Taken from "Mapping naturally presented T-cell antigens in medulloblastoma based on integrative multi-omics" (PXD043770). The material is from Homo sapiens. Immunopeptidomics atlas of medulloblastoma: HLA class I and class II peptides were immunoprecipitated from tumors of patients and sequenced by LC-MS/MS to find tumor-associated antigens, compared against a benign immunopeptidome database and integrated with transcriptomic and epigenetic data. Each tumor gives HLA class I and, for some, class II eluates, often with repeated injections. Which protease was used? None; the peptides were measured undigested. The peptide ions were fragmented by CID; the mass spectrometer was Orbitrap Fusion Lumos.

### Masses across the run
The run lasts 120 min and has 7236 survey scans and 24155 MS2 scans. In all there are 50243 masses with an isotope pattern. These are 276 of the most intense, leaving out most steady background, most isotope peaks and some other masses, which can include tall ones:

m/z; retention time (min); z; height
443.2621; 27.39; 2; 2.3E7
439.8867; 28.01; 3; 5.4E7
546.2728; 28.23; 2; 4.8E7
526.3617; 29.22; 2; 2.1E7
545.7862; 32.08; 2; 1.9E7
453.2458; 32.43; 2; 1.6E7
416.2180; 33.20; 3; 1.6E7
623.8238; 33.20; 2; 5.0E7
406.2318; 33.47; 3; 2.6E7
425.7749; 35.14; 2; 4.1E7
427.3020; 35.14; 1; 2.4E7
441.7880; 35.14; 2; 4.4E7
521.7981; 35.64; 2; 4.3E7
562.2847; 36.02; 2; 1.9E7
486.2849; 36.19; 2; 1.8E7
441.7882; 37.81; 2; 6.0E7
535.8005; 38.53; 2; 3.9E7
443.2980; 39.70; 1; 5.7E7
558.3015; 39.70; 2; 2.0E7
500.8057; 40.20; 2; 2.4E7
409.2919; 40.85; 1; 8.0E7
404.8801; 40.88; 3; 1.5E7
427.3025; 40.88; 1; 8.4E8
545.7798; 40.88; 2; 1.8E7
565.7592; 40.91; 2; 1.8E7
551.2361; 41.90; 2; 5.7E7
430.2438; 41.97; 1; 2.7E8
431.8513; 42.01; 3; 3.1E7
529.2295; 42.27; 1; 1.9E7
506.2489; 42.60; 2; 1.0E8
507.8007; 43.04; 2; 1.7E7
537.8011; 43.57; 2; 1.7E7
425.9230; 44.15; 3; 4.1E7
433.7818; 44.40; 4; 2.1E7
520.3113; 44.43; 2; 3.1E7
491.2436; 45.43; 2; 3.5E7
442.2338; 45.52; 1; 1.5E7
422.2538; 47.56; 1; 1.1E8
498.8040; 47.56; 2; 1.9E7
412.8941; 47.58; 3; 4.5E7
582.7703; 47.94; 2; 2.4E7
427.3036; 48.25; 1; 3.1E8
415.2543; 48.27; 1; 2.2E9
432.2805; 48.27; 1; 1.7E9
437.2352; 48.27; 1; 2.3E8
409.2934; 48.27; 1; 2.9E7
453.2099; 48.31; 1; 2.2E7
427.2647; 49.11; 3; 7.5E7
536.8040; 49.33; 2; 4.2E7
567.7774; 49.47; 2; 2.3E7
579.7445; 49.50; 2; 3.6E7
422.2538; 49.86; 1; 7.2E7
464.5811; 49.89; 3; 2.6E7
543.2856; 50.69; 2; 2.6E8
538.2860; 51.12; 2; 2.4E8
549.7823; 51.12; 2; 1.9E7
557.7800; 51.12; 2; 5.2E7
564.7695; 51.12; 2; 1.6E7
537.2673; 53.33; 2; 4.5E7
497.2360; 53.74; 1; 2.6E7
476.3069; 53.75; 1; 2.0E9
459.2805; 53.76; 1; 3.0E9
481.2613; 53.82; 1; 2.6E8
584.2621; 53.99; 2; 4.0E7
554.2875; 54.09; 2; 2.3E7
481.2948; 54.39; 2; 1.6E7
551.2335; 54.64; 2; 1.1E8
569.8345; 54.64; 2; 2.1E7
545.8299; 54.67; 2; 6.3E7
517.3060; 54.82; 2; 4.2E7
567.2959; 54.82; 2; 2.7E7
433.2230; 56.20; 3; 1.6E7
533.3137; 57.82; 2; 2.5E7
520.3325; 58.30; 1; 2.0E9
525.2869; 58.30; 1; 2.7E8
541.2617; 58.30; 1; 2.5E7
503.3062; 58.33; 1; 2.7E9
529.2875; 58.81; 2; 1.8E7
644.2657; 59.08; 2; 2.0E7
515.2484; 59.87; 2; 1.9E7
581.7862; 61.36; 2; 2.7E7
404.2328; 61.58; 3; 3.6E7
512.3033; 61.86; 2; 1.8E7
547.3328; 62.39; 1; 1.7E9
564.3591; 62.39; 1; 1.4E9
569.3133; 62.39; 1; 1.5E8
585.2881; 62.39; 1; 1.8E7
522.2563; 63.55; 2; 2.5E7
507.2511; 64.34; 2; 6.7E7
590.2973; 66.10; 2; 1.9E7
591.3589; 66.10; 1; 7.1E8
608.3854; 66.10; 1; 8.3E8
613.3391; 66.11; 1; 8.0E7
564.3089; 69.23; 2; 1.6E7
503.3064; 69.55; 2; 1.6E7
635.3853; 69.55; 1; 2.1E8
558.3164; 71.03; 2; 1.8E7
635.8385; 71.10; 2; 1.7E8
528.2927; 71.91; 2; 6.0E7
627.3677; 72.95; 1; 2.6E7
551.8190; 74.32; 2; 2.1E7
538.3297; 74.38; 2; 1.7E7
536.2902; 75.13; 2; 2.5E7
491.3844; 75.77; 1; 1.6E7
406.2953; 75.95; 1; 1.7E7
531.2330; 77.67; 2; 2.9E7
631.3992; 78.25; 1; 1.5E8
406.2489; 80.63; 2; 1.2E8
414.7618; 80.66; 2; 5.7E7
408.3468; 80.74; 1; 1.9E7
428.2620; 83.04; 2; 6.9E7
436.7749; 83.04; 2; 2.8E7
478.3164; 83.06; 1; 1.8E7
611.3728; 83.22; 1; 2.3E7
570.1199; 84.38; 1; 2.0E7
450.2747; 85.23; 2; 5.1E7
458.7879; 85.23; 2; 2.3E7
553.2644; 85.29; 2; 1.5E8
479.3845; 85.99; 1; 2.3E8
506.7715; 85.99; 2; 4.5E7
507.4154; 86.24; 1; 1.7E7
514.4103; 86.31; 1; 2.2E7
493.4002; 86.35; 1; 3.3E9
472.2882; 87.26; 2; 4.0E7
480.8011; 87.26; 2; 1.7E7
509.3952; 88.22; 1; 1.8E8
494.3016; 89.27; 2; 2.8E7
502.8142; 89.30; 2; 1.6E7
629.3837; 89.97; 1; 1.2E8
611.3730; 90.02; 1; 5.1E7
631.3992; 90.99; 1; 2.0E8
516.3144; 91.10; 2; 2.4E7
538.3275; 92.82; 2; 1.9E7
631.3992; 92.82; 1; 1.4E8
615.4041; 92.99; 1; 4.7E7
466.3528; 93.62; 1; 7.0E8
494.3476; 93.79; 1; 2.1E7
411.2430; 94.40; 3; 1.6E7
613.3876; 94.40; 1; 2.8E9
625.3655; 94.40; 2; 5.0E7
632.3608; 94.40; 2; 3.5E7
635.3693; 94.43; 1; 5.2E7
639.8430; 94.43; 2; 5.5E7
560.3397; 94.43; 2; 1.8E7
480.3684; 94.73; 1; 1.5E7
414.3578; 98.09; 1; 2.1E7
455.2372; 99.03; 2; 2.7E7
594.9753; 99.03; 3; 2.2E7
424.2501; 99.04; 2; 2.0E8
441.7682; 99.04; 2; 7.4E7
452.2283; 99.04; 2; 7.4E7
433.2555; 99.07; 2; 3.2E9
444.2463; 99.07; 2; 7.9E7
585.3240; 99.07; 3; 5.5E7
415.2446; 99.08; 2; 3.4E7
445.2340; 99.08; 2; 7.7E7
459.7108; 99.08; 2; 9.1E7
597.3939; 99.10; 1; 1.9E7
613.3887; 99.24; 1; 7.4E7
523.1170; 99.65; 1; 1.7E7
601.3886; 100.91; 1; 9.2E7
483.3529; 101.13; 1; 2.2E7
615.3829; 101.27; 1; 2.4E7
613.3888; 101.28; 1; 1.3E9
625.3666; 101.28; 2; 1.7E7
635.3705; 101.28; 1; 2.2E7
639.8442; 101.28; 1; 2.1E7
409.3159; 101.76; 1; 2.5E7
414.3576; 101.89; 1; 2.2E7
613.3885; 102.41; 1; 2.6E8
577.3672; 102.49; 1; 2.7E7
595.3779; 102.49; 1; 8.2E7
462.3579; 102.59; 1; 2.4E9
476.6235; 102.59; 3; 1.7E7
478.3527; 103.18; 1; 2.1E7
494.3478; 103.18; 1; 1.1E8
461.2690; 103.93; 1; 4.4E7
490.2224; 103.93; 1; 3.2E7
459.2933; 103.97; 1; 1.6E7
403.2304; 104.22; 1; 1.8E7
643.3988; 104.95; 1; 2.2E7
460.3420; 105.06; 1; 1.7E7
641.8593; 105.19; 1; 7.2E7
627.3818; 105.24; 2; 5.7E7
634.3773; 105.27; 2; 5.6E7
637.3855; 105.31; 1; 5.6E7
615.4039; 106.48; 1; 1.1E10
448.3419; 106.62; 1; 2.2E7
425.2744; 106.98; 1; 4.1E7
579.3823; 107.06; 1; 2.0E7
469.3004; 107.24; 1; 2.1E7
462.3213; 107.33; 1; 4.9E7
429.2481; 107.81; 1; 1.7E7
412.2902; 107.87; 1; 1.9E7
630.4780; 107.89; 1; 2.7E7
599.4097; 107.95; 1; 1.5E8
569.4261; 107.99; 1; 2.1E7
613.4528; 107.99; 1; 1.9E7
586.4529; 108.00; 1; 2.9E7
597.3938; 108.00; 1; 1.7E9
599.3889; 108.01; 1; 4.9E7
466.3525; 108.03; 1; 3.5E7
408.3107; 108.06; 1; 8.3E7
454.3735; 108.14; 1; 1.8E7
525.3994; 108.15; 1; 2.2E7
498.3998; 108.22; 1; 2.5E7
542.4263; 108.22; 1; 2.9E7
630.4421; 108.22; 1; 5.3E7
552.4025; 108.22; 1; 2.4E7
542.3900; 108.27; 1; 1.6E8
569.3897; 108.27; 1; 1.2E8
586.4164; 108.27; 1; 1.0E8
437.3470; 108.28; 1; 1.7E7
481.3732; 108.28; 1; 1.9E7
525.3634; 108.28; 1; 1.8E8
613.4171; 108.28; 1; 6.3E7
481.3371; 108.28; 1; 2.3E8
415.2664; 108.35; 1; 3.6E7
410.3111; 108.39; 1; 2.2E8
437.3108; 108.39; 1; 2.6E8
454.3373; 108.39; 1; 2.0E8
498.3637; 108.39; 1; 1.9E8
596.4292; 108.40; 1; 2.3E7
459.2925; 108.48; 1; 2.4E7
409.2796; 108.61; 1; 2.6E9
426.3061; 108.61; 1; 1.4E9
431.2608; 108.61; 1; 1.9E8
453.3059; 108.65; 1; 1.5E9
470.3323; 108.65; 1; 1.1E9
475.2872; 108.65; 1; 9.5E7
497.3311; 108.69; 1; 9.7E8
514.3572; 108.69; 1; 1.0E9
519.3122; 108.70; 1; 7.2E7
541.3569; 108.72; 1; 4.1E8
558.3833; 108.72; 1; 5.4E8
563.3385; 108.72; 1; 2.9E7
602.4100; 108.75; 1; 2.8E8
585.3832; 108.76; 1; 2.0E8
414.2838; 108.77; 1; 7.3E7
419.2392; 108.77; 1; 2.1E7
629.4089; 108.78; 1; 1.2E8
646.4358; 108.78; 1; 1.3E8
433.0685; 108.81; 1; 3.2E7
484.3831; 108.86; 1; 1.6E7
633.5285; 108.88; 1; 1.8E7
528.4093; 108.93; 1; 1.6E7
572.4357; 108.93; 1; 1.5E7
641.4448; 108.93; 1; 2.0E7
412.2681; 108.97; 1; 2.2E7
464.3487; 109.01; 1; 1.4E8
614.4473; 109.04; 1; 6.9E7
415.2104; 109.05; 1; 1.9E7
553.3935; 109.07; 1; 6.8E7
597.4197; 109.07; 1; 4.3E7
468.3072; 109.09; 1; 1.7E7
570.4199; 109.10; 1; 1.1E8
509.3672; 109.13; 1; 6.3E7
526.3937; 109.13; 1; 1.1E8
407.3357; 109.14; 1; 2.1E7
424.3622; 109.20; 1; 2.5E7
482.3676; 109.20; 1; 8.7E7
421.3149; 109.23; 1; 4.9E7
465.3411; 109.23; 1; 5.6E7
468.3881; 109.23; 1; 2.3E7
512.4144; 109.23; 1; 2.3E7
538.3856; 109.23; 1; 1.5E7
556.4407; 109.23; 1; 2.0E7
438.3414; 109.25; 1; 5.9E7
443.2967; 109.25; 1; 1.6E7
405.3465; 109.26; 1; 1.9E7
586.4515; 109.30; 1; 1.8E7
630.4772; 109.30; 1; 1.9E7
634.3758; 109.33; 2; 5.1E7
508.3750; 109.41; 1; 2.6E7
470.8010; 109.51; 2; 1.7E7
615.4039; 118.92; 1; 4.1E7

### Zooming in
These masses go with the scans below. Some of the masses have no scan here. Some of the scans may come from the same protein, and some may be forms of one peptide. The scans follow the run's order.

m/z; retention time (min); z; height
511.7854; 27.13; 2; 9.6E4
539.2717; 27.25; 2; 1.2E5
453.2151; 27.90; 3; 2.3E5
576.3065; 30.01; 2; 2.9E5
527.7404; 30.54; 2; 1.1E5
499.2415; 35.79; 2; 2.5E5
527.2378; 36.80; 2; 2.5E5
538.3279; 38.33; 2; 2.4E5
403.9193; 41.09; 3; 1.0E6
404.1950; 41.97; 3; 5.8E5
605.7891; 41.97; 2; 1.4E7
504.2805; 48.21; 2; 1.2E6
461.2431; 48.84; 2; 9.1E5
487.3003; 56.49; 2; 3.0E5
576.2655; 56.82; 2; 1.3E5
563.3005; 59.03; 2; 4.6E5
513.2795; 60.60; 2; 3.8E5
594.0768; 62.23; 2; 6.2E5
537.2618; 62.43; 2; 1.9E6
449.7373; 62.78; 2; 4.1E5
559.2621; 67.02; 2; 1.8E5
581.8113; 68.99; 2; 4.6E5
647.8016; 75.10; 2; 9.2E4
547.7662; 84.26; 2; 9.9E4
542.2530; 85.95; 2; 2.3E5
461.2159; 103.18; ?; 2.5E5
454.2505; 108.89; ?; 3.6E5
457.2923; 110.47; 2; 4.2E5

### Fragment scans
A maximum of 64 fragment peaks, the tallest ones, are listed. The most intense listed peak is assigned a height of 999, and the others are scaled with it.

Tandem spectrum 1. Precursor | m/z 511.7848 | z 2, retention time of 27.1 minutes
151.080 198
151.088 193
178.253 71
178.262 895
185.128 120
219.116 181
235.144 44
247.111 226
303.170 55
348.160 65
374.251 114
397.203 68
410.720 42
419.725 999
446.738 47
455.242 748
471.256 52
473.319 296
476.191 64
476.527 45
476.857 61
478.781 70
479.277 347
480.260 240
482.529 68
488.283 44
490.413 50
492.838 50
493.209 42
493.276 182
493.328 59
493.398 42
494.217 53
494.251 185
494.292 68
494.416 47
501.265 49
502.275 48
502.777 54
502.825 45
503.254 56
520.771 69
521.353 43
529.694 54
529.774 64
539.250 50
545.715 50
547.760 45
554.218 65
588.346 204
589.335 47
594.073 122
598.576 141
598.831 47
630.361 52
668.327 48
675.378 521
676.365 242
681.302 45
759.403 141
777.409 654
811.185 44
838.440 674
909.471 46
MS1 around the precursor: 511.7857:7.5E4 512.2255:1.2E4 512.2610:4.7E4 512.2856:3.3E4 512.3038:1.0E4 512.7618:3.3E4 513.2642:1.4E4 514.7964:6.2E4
Peak identities: 185.13 = b2; 374.25 = y3; 410.72 = y7-H2O 2+; 419.73 = y7 2+; 455.24 = y8 2+; 473.32 = y4; 502.78 = precursor-H2O 2+; 588.35 = y5; 675.38 = y6; 838.44 = y7; 909.47 = y8
Peptide matches:
#1 IAYSDVAKR (0.99)

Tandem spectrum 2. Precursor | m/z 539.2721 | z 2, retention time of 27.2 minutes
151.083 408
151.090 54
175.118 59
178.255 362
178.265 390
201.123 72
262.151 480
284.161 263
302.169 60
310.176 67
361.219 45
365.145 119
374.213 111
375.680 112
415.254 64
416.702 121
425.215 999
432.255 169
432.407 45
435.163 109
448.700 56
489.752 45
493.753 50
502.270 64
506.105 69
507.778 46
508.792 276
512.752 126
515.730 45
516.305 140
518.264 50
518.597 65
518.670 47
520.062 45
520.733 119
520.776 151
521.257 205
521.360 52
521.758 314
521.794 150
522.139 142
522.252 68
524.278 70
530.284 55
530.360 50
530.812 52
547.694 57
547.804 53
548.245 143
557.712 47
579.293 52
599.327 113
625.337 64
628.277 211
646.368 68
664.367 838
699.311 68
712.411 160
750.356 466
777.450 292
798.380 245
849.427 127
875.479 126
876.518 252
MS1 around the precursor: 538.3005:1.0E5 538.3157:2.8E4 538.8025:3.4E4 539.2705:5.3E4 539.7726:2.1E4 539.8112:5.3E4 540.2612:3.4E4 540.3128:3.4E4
Peak identities: 175.12 = y1; 201.12 = a2; 262.15 = y2; 310.18 = b3-H2O; 361.22 = y3; 375.68 = y7 2+; 416.70 = y8-NH3 2+; 425.22 = y8 2+; 432.26 = y4; 579.29 = y5; 628.28 = b6-H2O; 699.31 = b7-H2O; 750.36 = y7; 798.38 = b8-H2O; 849.43 = y8
Peptide matches:
#1 EVVGNM(+15.99)AVSR (0.99)

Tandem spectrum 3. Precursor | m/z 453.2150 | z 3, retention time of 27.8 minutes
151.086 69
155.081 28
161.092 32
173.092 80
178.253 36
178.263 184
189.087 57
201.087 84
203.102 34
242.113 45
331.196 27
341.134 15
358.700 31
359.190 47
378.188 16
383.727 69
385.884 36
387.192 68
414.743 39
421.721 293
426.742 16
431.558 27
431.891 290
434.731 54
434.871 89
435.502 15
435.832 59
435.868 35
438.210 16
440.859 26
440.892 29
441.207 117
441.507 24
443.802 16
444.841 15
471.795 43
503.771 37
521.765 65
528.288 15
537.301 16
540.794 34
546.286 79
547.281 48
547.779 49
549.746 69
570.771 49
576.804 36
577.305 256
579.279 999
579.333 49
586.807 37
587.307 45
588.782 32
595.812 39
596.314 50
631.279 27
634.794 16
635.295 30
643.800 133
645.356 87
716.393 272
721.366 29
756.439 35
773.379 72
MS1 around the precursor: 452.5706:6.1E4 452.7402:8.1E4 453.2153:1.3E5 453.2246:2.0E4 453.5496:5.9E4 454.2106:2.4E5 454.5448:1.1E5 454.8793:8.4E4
Peak identities: 173.09 = a2; 201.09 = b2; 359.19 = int. ETK; 383.73 = y6 2+; 521.77 = y8 2+; 537.30 = y4; 547.28 = y9-CH4SO 2+; 547.78 = y9-CH4SO 2+ iso1; 570.77 = y9-NH3 2+; 579.28 = y9 2+; 588.78 = b10 2+; 634.79 = y10-H2O 2+; 643.80 = y10 2+
Peptide matches:
#1 AEDM(+15.99)ETKIKNY (0.99)

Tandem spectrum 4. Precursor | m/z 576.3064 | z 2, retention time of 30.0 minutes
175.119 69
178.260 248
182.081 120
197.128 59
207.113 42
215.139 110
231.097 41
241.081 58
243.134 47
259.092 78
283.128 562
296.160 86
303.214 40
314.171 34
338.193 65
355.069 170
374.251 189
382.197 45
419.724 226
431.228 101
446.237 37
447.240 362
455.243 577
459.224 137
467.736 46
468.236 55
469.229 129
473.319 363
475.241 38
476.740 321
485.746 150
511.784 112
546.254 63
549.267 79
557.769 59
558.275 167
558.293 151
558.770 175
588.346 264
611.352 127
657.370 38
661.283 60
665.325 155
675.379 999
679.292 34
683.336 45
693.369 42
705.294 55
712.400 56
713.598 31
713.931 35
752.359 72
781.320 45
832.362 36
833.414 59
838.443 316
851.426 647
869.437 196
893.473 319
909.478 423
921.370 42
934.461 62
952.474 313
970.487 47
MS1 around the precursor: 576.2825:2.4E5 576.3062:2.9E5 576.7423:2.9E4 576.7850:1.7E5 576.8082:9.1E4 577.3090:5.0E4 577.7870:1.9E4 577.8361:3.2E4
Relative to scan 1, the neutral mass is about 129.04 Da heavier. The peaks in common include scan 1's y3, y4, y5, y6, y7, y7 2+, y8 and y8 2+. Shifted by that mass: that scan's b2 to 314.17 (b3 here).
Peak identities: 175.12 = y1; 215.14 = a2; 243.13 = b2; 296.16 = b3-H2O; 303.21 = y2; 314.17 = b3; 338.19 = y6 2+; 374.25 = y3; 419.72 = y7 2+; 446.24 = y8-H2O 2+; 455.24 = y8 2+; 459.22 = b4-H2O; 473.32 = y4; 511.78 = y9 2+; 546.25 = b5-H2O; 588.35 = y5; 657.37 = y6-H2O; 661.28 = b6-H2O; 675.38 = y6; 679.29 = b6; 838.44 = y7; 909.48 = y8
Peptide matches:
#1 EIAYSDVAKR (0.99)
Further peaks fit a co-eluting peptide: EEPKQASVTY [z=2] - 182.08 = y1; 259.09 = b2; 283.13 = y2; 382.20 = y3; 469.23 = y4; 683.34 = b6; 869.44 = b8; 893.47 = y8; 970.49 = b9

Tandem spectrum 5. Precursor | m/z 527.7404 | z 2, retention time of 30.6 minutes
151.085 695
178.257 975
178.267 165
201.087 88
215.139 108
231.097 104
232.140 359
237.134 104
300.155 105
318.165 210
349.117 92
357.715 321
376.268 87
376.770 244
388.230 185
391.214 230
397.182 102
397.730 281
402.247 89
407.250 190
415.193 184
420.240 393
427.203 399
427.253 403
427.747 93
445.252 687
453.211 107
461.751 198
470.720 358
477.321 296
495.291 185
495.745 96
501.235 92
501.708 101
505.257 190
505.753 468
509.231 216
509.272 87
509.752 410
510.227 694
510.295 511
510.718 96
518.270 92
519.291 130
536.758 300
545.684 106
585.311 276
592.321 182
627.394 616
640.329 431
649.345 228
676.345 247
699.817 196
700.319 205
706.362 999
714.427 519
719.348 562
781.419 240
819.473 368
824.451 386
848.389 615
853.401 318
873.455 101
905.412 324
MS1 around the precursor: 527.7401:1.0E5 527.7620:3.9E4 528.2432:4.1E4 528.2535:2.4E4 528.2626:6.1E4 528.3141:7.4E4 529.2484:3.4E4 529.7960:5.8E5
Peak identities: 232.14 = y2; 349.12 = b3; 388.23 = y4; 427.20 = y9 2+; 445.25 = y5; 470.72 = y10 2+; 495.75 = precursor-CH4SO 2+; 592.32 = y6; 649.35 = y7; 706.36 = y8; 853.40 = y9
Peptide matches:
#1 NSM(+15.99)GGFGGVGR (0.99)

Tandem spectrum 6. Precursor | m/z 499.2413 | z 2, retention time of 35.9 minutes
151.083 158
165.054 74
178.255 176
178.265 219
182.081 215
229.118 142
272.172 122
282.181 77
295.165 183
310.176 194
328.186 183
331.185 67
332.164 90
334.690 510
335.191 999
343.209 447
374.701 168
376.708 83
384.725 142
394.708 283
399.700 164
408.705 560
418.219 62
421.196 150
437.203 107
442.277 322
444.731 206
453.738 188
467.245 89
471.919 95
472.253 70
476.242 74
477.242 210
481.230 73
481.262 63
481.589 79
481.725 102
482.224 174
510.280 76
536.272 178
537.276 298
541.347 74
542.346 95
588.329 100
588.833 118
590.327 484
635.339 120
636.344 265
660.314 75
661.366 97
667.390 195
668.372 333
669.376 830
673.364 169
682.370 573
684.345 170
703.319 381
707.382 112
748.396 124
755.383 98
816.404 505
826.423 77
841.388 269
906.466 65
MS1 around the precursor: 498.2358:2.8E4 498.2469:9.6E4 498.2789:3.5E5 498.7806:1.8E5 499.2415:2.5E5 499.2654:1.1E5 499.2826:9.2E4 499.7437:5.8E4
Peak identities: 182.08 = y1; 295.17 = y2; 399.70 = b8-H2O 2+; 408.71 = b8 2+; 421.20 = y7 2+; 467.25 = precursor-CH4SO 2+; 481.23 = y4; 510.28 = b6-CH4SO; 703.32 = b7; 816.40 = b8; 841.39 = y7
Peptide matches:
#1 GVGRM(+15.99)GELY (0.99)

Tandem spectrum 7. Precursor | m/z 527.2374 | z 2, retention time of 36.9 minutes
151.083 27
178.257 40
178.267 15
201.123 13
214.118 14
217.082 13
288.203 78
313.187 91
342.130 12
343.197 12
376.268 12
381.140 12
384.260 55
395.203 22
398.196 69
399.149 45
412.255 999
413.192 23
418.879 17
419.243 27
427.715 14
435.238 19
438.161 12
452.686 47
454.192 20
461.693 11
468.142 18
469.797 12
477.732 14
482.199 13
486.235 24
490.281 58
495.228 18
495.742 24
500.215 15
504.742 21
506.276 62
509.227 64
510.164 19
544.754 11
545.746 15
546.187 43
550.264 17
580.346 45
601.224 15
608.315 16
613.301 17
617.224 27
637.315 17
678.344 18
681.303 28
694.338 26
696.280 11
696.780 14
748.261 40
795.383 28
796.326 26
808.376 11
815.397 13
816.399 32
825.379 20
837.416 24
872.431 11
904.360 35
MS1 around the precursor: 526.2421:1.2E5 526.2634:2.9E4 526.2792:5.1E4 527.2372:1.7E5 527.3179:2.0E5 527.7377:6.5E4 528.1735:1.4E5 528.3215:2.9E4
Peak identities: 288.20 = y2; 342.13 = b3-H2O; 398.20 = y7 2+; 399.15 = b4-H2O; 419.24 = y3; 452.69 = b8-H2O 2+; 461.69 = b8 2+; 490.28 = y4; 546.19 = b5-H2O; 617.22 = b6-H2O; 637.32 = y5; 694.34 = y6; 748.26 = b7-H2O; 795.38 = y7; 904.36 = b8-H2O
Peptide matches:
#1 EETGM(+15.99)AMRI (0.95)

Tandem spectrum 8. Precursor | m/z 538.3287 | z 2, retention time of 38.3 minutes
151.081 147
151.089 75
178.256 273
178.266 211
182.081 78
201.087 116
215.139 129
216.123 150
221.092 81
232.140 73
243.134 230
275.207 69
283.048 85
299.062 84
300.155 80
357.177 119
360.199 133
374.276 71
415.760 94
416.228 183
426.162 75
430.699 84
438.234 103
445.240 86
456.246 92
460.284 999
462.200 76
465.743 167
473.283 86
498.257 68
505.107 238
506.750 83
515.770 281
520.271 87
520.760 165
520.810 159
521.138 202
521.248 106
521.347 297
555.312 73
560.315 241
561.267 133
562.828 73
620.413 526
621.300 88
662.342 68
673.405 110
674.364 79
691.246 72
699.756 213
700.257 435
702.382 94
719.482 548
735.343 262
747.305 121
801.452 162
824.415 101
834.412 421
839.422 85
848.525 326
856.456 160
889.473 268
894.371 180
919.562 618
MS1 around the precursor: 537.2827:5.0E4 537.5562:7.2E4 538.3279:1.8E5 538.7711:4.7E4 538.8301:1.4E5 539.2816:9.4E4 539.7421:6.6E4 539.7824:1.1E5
Peak identities: 275.21 = y2; 300.16 = int. VAE; 357.18 = b4; 374.28 = y3; 415.76 = y7-H2O 2+; 438.23 = b5-H2O; 456.25 = b5; 460.28 = y8 2+; 521.35 = y4; 555.31 = b6; 620.41 = y5; 702.38 = b7; 719.48 = y6; 801.45 = b8; 848.53 = y7; 919.56 = y8
Peptide matches:
#1 GVAEVVFVKK (0.99)

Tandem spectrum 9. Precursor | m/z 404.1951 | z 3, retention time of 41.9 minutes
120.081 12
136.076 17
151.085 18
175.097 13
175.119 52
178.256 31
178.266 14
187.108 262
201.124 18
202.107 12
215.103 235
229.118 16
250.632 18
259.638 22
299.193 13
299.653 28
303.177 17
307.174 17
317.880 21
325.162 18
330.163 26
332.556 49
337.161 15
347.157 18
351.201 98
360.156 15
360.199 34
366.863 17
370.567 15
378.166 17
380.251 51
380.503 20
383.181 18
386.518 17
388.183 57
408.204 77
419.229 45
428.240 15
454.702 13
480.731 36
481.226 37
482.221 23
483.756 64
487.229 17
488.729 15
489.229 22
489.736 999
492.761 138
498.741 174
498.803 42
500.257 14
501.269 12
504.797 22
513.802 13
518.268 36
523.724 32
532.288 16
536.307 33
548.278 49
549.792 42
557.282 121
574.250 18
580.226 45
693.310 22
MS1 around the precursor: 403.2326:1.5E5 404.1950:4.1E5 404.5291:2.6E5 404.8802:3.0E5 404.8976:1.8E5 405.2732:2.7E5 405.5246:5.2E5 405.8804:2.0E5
Peak identities: 136.08 = imm. Y; 175.12 = y1; 187.11 = a2; 201.12 = int. DL-CO; 215.10 = b2; 229.12 = int. DL; 250.63 = y4-H2O 2+; 259.64 = y4 2+; 303.18 = y2; 307.17 = y5-H2O 2+; 360.16 = b3-H2O; 378.17 = b3; 408.20 = y7-H2O 2+; 489.74 = y8-H2O 2+; 498.74 = y8 2+; 500.26 = y4-H2O; 518.27 = y4; 548.28 = y9 2+; 580.23 = b5; 693.31 = b6
Peptide matches:
#1 DVYSDLNTQR (0.99)

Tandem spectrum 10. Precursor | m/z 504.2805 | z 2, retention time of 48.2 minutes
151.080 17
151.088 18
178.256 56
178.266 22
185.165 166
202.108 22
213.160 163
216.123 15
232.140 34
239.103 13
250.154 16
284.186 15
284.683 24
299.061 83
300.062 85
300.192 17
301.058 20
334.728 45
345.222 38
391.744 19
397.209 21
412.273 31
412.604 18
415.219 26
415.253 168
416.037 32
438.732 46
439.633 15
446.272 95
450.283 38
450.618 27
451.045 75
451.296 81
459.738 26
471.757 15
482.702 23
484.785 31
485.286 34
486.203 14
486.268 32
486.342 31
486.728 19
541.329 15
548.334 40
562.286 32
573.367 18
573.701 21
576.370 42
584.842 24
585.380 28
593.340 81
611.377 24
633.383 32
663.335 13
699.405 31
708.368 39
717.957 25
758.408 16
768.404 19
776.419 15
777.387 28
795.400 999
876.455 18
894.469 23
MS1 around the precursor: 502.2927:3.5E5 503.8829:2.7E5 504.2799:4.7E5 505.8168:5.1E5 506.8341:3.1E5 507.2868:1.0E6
Peak identities: 185.17 = a2; 213.16 = b2; 232.14 = y2; 300.19 = b3; 345.22 = y3; 397.21 = b4-H2O; 415.22 = b4; 438.73 = y8-H2O 2+; 446.27 = y4; 562.29 = b5; 593.34 = y5; 663.34 = b6; 708.37 = y6; 758.41 = b7-H2O; 776.42 = b7; 777.39 = y7-H2O; 795.40 = y7; 876.46 = y8-H2O; 894.47 = y8
Peptide matches:
#1 IVSDFTIGR (0.99)

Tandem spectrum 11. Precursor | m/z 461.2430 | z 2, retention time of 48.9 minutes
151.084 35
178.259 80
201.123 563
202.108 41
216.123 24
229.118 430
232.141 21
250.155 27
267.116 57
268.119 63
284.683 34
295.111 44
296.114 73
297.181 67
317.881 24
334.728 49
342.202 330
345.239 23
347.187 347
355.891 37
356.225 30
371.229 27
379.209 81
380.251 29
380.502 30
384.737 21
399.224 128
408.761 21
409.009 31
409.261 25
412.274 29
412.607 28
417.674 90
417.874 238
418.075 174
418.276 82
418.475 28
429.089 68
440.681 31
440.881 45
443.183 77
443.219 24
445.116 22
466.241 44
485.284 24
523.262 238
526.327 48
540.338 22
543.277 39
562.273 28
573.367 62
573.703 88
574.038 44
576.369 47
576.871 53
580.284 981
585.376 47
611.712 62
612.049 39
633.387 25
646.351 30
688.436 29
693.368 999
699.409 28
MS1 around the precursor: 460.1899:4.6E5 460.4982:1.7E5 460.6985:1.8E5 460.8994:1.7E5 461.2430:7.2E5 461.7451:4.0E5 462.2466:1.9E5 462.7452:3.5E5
Peak identities: 201.12 = a2; 229.12 = b2; 232.14 = y2; 342.20 = b3; 347.19 = y7 2+; 371.23 = a4; 379.21 = y3; 399.22 = b4; 466.24 = y4; 523.26 = y5; 543.28 = b6; 562.27 = y6-H2O; 580.28 = y6; 693.37 = y7
Peptide matches:
#1 DIIGGSFGR (0.99)

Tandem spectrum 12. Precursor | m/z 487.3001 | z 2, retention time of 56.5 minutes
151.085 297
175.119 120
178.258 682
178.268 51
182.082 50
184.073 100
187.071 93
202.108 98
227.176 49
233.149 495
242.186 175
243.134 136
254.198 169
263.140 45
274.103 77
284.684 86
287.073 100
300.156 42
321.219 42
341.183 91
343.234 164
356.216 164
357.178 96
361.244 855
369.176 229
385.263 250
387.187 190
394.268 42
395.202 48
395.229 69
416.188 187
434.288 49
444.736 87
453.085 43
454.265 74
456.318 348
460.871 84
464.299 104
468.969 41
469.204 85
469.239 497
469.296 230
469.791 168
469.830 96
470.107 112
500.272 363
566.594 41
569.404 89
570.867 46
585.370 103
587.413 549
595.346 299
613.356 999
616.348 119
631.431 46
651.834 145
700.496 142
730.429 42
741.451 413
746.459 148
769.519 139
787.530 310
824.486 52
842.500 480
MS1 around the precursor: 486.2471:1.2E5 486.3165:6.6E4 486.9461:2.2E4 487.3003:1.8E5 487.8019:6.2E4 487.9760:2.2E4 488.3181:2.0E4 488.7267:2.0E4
Peak identities: 187.07 = b2; 227.18 = int. LL; 233.15 = y2; 242.19 = int. IK; 274.10 = b3; 343.23 = y3-H2O; 361.24 = y3; 369.18 = b4-H2O; 385.26 = y7-H2O 2+; 387.19 = b4; 394.27 = y7 2+; 456.32 = y4-H2O; 500.27 = b5; 569.40 = y5-H2O; 587.41 = y5; 595.35 = b6-H2O; 613.36 = b6; 700.50 = y6; 741.45 = b7; 769.52 = y7-H2O; 787.53 = y7; 824.49 = b8-H2O; 842.50 = b8
Peptide matches:
#1 GESLLIKTL (0.99)

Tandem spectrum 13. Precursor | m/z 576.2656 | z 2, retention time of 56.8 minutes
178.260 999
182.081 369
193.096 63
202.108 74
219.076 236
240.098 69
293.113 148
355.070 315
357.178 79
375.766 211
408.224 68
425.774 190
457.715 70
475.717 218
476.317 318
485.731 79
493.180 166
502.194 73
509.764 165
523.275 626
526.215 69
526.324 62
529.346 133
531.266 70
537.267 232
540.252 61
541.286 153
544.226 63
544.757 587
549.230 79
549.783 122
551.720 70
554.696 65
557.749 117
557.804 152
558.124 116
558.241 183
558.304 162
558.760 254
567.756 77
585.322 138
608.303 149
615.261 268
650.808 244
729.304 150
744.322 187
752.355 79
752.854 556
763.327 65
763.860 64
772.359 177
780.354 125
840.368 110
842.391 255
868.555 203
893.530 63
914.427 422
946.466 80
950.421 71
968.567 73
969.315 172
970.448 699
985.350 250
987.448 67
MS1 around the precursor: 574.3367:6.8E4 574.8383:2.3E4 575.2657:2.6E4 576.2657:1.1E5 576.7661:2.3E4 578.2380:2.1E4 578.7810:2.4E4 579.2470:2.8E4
Peak identities: 182.08 = y1; 293.11 = y2-NH3; 357.18 = int. IGDA; 526.22 = b5-H2O; 537.27 = y4; 544.23 = b5; 567.76 = precursor-NH3 2+; 608.30 = y5; 615.26 = b6; 729.30 = b7; 763.33 = y7-NH3; 780.35 = y7; 842.39 = b8; 970.45 = b9
Peptide matches:
#1 EEIGDANLQY (0.99)

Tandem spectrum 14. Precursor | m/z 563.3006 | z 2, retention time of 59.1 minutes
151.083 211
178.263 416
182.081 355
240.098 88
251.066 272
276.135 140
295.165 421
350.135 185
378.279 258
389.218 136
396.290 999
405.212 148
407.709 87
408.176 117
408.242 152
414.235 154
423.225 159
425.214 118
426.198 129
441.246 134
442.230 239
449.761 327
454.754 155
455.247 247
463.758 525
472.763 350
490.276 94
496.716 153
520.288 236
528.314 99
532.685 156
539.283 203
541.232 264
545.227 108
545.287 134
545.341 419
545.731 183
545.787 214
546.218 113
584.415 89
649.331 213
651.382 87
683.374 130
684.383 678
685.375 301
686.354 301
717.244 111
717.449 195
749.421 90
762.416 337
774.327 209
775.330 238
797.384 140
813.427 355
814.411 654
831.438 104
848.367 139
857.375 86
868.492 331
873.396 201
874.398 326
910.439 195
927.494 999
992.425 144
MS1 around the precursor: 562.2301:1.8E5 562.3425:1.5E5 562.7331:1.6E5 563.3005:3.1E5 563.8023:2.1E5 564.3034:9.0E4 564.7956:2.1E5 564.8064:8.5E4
Peak identities: 182.08 = y1; 240.10 = b2-H2O; 295.17 = y2; 389.22 = int. LFQ; 405.21 = y3-H2O; 407.71 = b7-NH3 2+; 423.23 = y3; 425.21 = b4-H2O; 426.20 = b4-NH3; 463.76 = b8-H2O 2+; 472.76 = b8 2+; 539.28 = b5-NH3; 683.37 = y5; 686.35 = b6-NH3; 813.43 = b7-H2O; 814.41 = b7-NH3; 831.44 = b7; 868.49 = y7; 927.49 = b8-NH3
Peptide matches:
#1 QEGKLFQLY (0.99)

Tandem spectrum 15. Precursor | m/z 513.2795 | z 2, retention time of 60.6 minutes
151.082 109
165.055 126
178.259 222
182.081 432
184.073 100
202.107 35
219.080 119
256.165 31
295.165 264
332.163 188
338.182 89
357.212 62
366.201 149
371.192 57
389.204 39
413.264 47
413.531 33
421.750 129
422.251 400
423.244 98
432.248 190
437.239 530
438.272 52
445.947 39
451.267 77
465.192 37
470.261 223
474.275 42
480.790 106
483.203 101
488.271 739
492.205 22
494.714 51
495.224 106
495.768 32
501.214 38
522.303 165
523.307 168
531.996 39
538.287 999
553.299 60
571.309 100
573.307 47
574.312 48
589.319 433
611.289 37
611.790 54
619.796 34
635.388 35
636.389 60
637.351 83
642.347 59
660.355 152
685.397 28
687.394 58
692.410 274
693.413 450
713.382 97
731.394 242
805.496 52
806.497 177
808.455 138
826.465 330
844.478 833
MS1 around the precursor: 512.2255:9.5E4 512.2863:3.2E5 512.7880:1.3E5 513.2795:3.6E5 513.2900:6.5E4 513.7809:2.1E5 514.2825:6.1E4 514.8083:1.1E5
Peak identities: 182.08 = y1; 256.17 = int. AAL; 295.17 = y2; 357.21 = int. TAAL; 366.20 = y3; 371.19 = b4-H2O; 389.20 = b4; 437.24 = y4; 470.26 = b5-H2O; 488.27 = b5; 538.29 = y5; 571.31 = b6-H2O; 589.32 = b6; 637.35 = y6; 642.35 = b7-H2O; 660.36 = b7; 713.38 = b8-H2O; 731.39 = b8; 826.47 = b9-H2O; 844.48 = b9
Peptide matches:
#1 TTSVVTAALY (0.99)
Further peaks fit a co-eluting peptide: M(+15.99)ALGLALRY [z=2] - 219.08 = b2; 332.16 = b3; 338.18 = y2; 451.27 = y3; 522.30 = y4; 573.31 = b6; 635.39 = y5; 692.41 = y6; 805.50 = y7

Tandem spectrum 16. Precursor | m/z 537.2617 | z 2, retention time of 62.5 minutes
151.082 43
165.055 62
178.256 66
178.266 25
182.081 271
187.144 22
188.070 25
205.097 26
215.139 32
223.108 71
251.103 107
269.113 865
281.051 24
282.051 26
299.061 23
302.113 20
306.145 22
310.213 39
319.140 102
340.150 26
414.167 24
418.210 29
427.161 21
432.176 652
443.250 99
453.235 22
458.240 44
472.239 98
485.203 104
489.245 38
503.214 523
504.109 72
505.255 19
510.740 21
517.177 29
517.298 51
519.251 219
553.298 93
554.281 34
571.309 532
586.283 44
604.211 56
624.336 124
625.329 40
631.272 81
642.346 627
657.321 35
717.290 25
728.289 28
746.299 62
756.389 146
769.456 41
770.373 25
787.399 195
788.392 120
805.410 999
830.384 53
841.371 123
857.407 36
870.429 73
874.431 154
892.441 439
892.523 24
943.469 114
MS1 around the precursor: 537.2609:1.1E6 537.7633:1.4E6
Peak identities: 182.08 = y1; 187.14 = a2; 215.14 = b2; 251.10 = y2-H2O; 269.11 = y2; 310.21 = b3-H2O; 414.17 = y3-H2O; 432.18 = y3; 443.25 = b4; 485.20 = y4-H2O; 503.21 = y4; 553.30 = b5-H2O; 554.28 = b5-NH3; 571.31 = b5; 624.34 = b6-H2O; 631.27 = y5; 642.35 = b6; 728.29 = y6-H2O; 746.30 = y6; 787.40 = b7-H2O; 805.41 = b7; 841.37 = y7-H2O; 874.43 = b8-H2O; 892.44 = b8
Peptide matches:
#1 LTLDQAYSY (0.99)

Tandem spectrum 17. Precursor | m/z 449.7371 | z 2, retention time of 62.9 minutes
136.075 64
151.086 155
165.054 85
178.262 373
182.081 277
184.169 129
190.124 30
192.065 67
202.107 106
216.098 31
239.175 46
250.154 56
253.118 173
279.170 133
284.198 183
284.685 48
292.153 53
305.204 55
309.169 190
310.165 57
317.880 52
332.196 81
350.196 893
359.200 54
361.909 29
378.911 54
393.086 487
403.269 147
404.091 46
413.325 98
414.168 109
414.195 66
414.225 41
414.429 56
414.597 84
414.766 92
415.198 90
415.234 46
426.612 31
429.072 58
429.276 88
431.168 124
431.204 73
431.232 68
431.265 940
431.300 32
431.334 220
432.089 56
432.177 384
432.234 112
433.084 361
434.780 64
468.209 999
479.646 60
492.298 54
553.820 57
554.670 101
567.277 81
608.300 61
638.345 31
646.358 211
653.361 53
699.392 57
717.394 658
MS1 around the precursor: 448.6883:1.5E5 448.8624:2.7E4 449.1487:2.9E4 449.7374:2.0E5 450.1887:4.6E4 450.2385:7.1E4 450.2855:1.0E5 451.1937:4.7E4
Peak identities: 136.08 = imm. Y; 182.08 = y1; 253.12 = y2; 284.20 = int. ALV; 332.20 = b3; 403.27 = a4; 431.27 = b4; 468.21 = y4; 567.28 = y5; 646.36 = b6; 717.39 = b7
Peptide matches:
#1 FALVSQAY (0.98)

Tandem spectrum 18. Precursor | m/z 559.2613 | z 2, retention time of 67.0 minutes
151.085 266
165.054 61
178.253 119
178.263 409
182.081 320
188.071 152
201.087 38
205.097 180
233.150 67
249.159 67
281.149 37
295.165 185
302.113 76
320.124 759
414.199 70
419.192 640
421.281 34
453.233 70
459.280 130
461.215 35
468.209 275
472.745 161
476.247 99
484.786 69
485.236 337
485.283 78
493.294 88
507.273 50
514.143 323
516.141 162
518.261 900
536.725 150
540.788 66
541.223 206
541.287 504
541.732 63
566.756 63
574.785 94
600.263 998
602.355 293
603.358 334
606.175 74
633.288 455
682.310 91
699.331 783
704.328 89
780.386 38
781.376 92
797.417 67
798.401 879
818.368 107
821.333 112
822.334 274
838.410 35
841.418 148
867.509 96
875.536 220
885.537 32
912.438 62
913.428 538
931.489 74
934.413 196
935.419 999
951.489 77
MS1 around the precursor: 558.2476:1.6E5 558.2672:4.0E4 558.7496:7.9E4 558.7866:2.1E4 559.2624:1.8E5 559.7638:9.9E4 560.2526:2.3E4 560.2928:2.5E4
Peak identities: 201.09 = b2; 205.10 = y1; 302.11 = y2-H2O; 320.12 = y2; 414.20 = b4; 419.19 = y3; 468.21 = b5-NH3; 485.24 = b5; 518.26 = y4; 600.26 = b6; 633.29 = y5; 682.31 = b7-NH3; 699.33 = b7; 704.33 = y6; 780.39 = b8-H2O; 781.38 = b8-NH3; 798.40 = b8; 818.37 = y7; 913.43 = b9
Peptide matches:
#1 AEVNADVVDW (0.99)

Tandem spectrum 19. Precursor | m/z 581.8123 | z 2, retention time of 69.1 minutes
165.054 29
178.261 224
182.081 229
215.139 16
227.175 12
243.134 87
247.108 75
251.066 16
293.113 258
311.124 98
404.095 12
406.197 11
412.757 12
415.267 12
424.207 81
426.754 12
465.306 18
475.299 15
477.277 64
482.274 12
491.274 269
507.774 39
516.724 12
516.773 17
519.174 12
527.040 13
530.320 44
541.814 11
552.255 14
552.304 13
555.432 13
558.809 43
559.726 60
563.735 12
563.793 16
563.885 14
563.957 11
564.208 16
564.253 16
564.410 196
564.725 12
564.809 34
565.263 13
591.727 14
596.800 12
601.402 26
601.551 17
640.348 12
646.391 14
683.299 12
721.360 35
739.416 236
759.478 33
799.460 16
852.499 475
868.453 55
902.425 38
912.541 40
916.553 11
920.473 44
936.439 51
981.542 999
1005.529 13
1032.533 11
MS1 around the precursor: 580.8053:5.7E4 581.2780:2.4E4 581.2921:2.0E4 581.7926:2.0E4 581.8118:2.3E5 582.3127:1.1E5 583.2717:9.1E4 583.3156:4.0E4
Peak identities: 182.08 = y1; 215.14 = int. LE-CO; 227.18 = b2; 243.13 = int. LE; 293.11 = y2-H2O; 311.12 = y2; 406.20 = y3-H2O; 424.21 = y3; 426.75 = b7 2+; 482.27 = b8-H2O 2+; 491.27 = b8 2+; 640.35 = b5; 739.42 = b6; 852.50 = b7; 936.44 = y7; 981.54 = b8
Peptide matches:
#1 LLFHEVLEY (0.98)

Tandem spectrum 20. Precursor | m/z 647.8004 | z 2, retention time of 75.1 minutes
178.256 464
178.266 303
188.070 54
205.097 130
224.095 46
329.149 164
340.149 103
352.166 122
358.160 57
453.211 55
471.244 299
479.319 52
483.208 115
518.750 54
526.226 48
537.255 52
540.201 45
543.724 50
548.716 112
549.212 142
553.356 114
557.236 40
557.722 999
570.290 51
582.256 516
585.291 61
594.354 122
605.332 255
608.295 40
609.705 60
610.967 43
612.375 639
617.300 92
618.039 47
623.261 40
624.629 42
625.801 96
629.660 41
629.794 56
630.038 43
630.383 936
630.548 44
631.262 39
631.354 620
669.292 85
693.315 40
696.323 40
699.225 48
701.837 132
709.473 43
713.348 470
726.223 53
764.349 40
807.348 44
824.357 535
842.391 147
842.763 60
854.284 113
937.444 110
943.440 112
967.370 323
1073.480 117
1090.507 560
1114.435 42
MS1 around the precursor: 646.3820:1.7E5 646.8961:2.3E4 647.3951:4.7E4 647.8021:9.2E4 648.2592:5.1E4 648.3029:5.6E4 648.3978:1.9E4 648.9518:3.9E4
Peak identities: 205.10 = y1; 340.15 = b3-H2O; 352.17 = y2; 358.16 = b3; 453.21 = y3; 471.24 = b4; 582.26 = y4; 585.29 = b5; 696.32 = b6-NH3; 713.35 = b6; 824.36 = y6; 842.39 = b7; 937.44 = y7; 943.44 = b8; 1073.48 = b9-NH3; 1090.51 = b9
Peptide matches:
#1 EEVINQETFW (0.99)

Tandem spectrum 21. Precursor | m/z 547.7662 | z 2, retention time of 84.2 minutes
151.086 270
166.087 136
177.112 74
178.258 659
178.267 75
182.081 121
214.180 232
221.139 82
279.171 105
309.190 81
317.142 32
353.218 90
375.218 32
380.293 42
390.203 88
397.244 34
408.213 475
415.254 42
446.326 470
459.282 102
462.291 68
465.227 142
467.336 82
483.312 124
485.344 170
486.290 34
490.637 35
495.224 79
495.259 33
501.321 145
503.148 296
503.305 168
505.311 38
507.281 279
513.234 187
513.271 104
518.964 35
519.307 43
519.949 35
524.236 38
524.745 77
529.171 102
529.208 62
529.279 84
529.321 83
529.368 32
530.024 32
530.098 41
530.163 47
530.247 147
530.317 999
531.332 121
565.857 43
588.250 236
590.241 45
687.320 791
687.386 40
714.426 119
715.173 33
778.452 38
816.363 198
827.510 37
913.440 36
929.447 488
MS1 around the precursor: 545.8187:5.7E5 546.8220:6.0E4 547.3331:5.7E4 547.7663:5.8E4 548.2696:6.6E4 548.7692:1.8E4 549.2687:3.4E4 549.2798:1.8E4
Peak identities: 166.09 = y1; 279.17 = y2; 390.20 = y3-H2O; 408.21 = y3; 507.28 = y4; 588.25 = b5; 687.32 = b6; 816.36 = b7; 929.45 = b8
Peptide matches:
#1 TEEDIVELF (0.98)

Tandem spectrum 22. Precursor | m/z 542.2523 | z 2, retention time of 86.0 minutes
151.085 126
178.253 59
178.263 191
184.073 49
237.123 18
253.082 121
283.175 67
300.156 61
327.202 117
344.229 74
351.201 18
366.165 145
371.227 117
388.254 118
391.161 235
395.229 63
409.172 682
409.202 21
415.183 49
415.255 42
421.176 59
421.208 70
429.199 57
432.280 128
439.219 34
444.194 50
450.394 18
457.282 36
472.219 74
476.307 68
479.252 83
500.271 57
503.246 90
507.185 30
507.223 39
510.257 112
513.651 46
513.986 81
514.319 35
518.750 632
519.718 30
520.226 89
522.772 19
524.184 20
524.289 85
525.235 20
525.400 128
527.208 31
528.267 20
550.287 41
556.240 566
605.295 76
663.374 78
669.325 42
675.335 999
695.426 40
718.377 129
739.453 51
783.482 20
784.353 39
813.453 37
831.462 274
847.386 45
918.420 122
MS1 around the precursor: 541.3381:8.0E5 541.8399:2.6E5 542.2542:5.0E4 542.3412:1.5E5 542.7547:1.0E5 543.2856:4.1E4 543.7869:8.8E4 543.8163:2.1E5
Peak identities: 237.12 = y2; 300.16 = b3; 391.16 = y4-H2O; 409.17 = y4; 415.18 = b4; 500.27 = a5; 510.26 = b5-H2O; 528.27 = b5; 556.24 = y5; 669.33 = y6; 675.34 = b6; 784.35 = y7; 847.39 = b8; 918.42 = b9
Peptide matches:
#1 AEVDLFGDAF (0.99)

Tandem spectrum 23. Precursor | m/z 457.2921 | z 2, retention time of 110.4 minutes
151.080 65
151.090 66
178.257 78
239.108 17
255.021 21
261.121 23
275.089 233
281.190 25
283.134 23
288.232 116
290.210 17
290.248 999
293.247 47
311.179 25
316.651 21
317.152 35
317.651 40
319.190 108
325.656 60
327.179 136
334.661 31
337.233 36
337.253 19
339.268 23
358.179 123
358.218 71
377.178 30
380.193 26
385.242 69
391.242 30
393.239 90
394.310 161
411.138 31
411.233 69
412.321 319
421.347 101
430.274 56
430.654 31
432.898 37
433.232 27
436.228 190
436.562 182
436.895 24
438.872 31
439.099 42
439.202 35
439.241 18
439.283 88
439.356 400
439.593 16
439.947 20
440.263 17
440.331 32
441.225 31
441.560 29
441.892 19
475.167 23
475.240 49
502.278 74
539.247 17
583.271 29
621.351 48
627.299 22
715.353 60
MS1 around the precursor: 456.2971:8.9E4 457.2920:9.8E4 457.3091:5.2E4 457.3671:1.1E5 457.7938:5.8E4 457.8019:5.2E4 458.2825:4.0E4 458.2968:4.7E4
Peak identities: none made
Peptide matches: no peptide assigned

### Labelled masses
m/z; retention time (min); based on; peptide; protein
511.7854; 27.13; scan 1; IAYSDVAKR; CLIC4
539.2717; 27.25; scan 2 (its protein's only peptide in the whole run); EVVGNM(+15.99)AVSR; IPP (rests on one peptide)
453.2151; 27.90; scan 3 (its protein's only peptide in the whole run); AEDM(+15.99)ETKIKNY; COX6B1 (rests on one peptide)
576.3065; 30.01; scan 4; EIAYSDVAKR; CLIC4
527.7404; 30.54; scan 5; NSM(+15.99)GGFGGVGR; MYEF2
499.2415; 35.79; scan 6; GVGRM(+15.99)GELY; MYEF2
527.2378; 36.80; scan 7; EETGM(+15.99)AMRI; TGM2
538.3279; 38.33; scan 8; GVAEVVFVKK; POLDIP3
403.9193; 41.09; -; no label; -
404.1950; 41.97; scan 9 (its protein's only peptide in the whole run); DVYSDLNTQR; TYROBP (rests on one peptide)
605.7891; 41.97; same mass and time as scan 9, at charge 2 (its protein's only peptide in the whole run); DVYSDLNTQR; TYROBP (rests on one peptide)
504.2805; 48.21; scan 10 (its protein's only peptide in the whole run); IVSDFTIGR; NUP98 (rests on one peptide)
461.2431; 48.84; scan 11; DIIGGSFGR; DYNC2H1
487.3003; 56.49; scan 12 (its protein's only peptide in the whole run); GESLLIKTL; DISP1 (rests on one peptide)
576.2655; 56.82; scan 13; EEIGDANLQY; DYNC2H1
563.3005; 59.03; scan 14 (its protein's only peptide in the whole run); QEGKLFQLY; MRPL41 (rests on one peptide)
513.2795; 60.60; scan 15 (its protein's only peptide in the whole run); TTSVVTAALY; MUL1 (rests on one peptide)
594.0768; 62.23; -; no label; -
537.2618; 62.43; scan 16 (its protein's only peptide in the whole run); LTLDQAYSY; WARS1 (rests on one peptide)
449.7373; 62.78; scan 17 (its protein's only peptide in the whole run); FALVSQAY; COPS8 (rests on one peptide)
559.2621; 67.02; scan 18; AEVNADVVDW; TGM2
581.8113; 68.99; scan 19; LLFHEVLEY; DYNC2H1
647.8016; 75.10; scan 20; EEVINQETFW; RAPGEF2
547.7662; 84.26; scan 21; TEEDIVELF; POLDIP3
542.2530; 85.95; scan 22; AEVDLFGDAF; SNAP91
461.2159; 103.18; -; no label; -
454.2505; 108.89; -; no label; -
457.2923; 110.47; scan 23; no label; -

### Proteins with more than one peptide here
- Scans 1 and 4: 2 peptides of Chloride intracellular channel protein 4 (CLIC4, Q9Y696). These scans cover residues 241-250 of its 253 residues.
- Scans 5 and 6: 2 peptides of Myelin expression factor 2 (MYEF2, Q9P2K5). These scans cover residues 390-405 of its 600 residues.
- Scans 7 and 18: 2 peptides of Protein-glutamine gamma-glutamyltransferase 2 (TGM2, P21980). These scans cover residues 395-404 and 469-477 of its 687 residues.
- Scans 8 and 21: 2 peptides of Polymerase delta-interacting protein 3 (POLDIP3, Q9BY77). These scans cover residues 292-300 and 315-324 of its 421 residues.
- Scans 11, 13 and 19: 3 peptides of Cytoplasmic dynein 2 heavy chain 1 (DYNC2H1, Q8NCM8). These scans cover residues 253-261, 964-973 and 2628-2636 of its 4307 residues.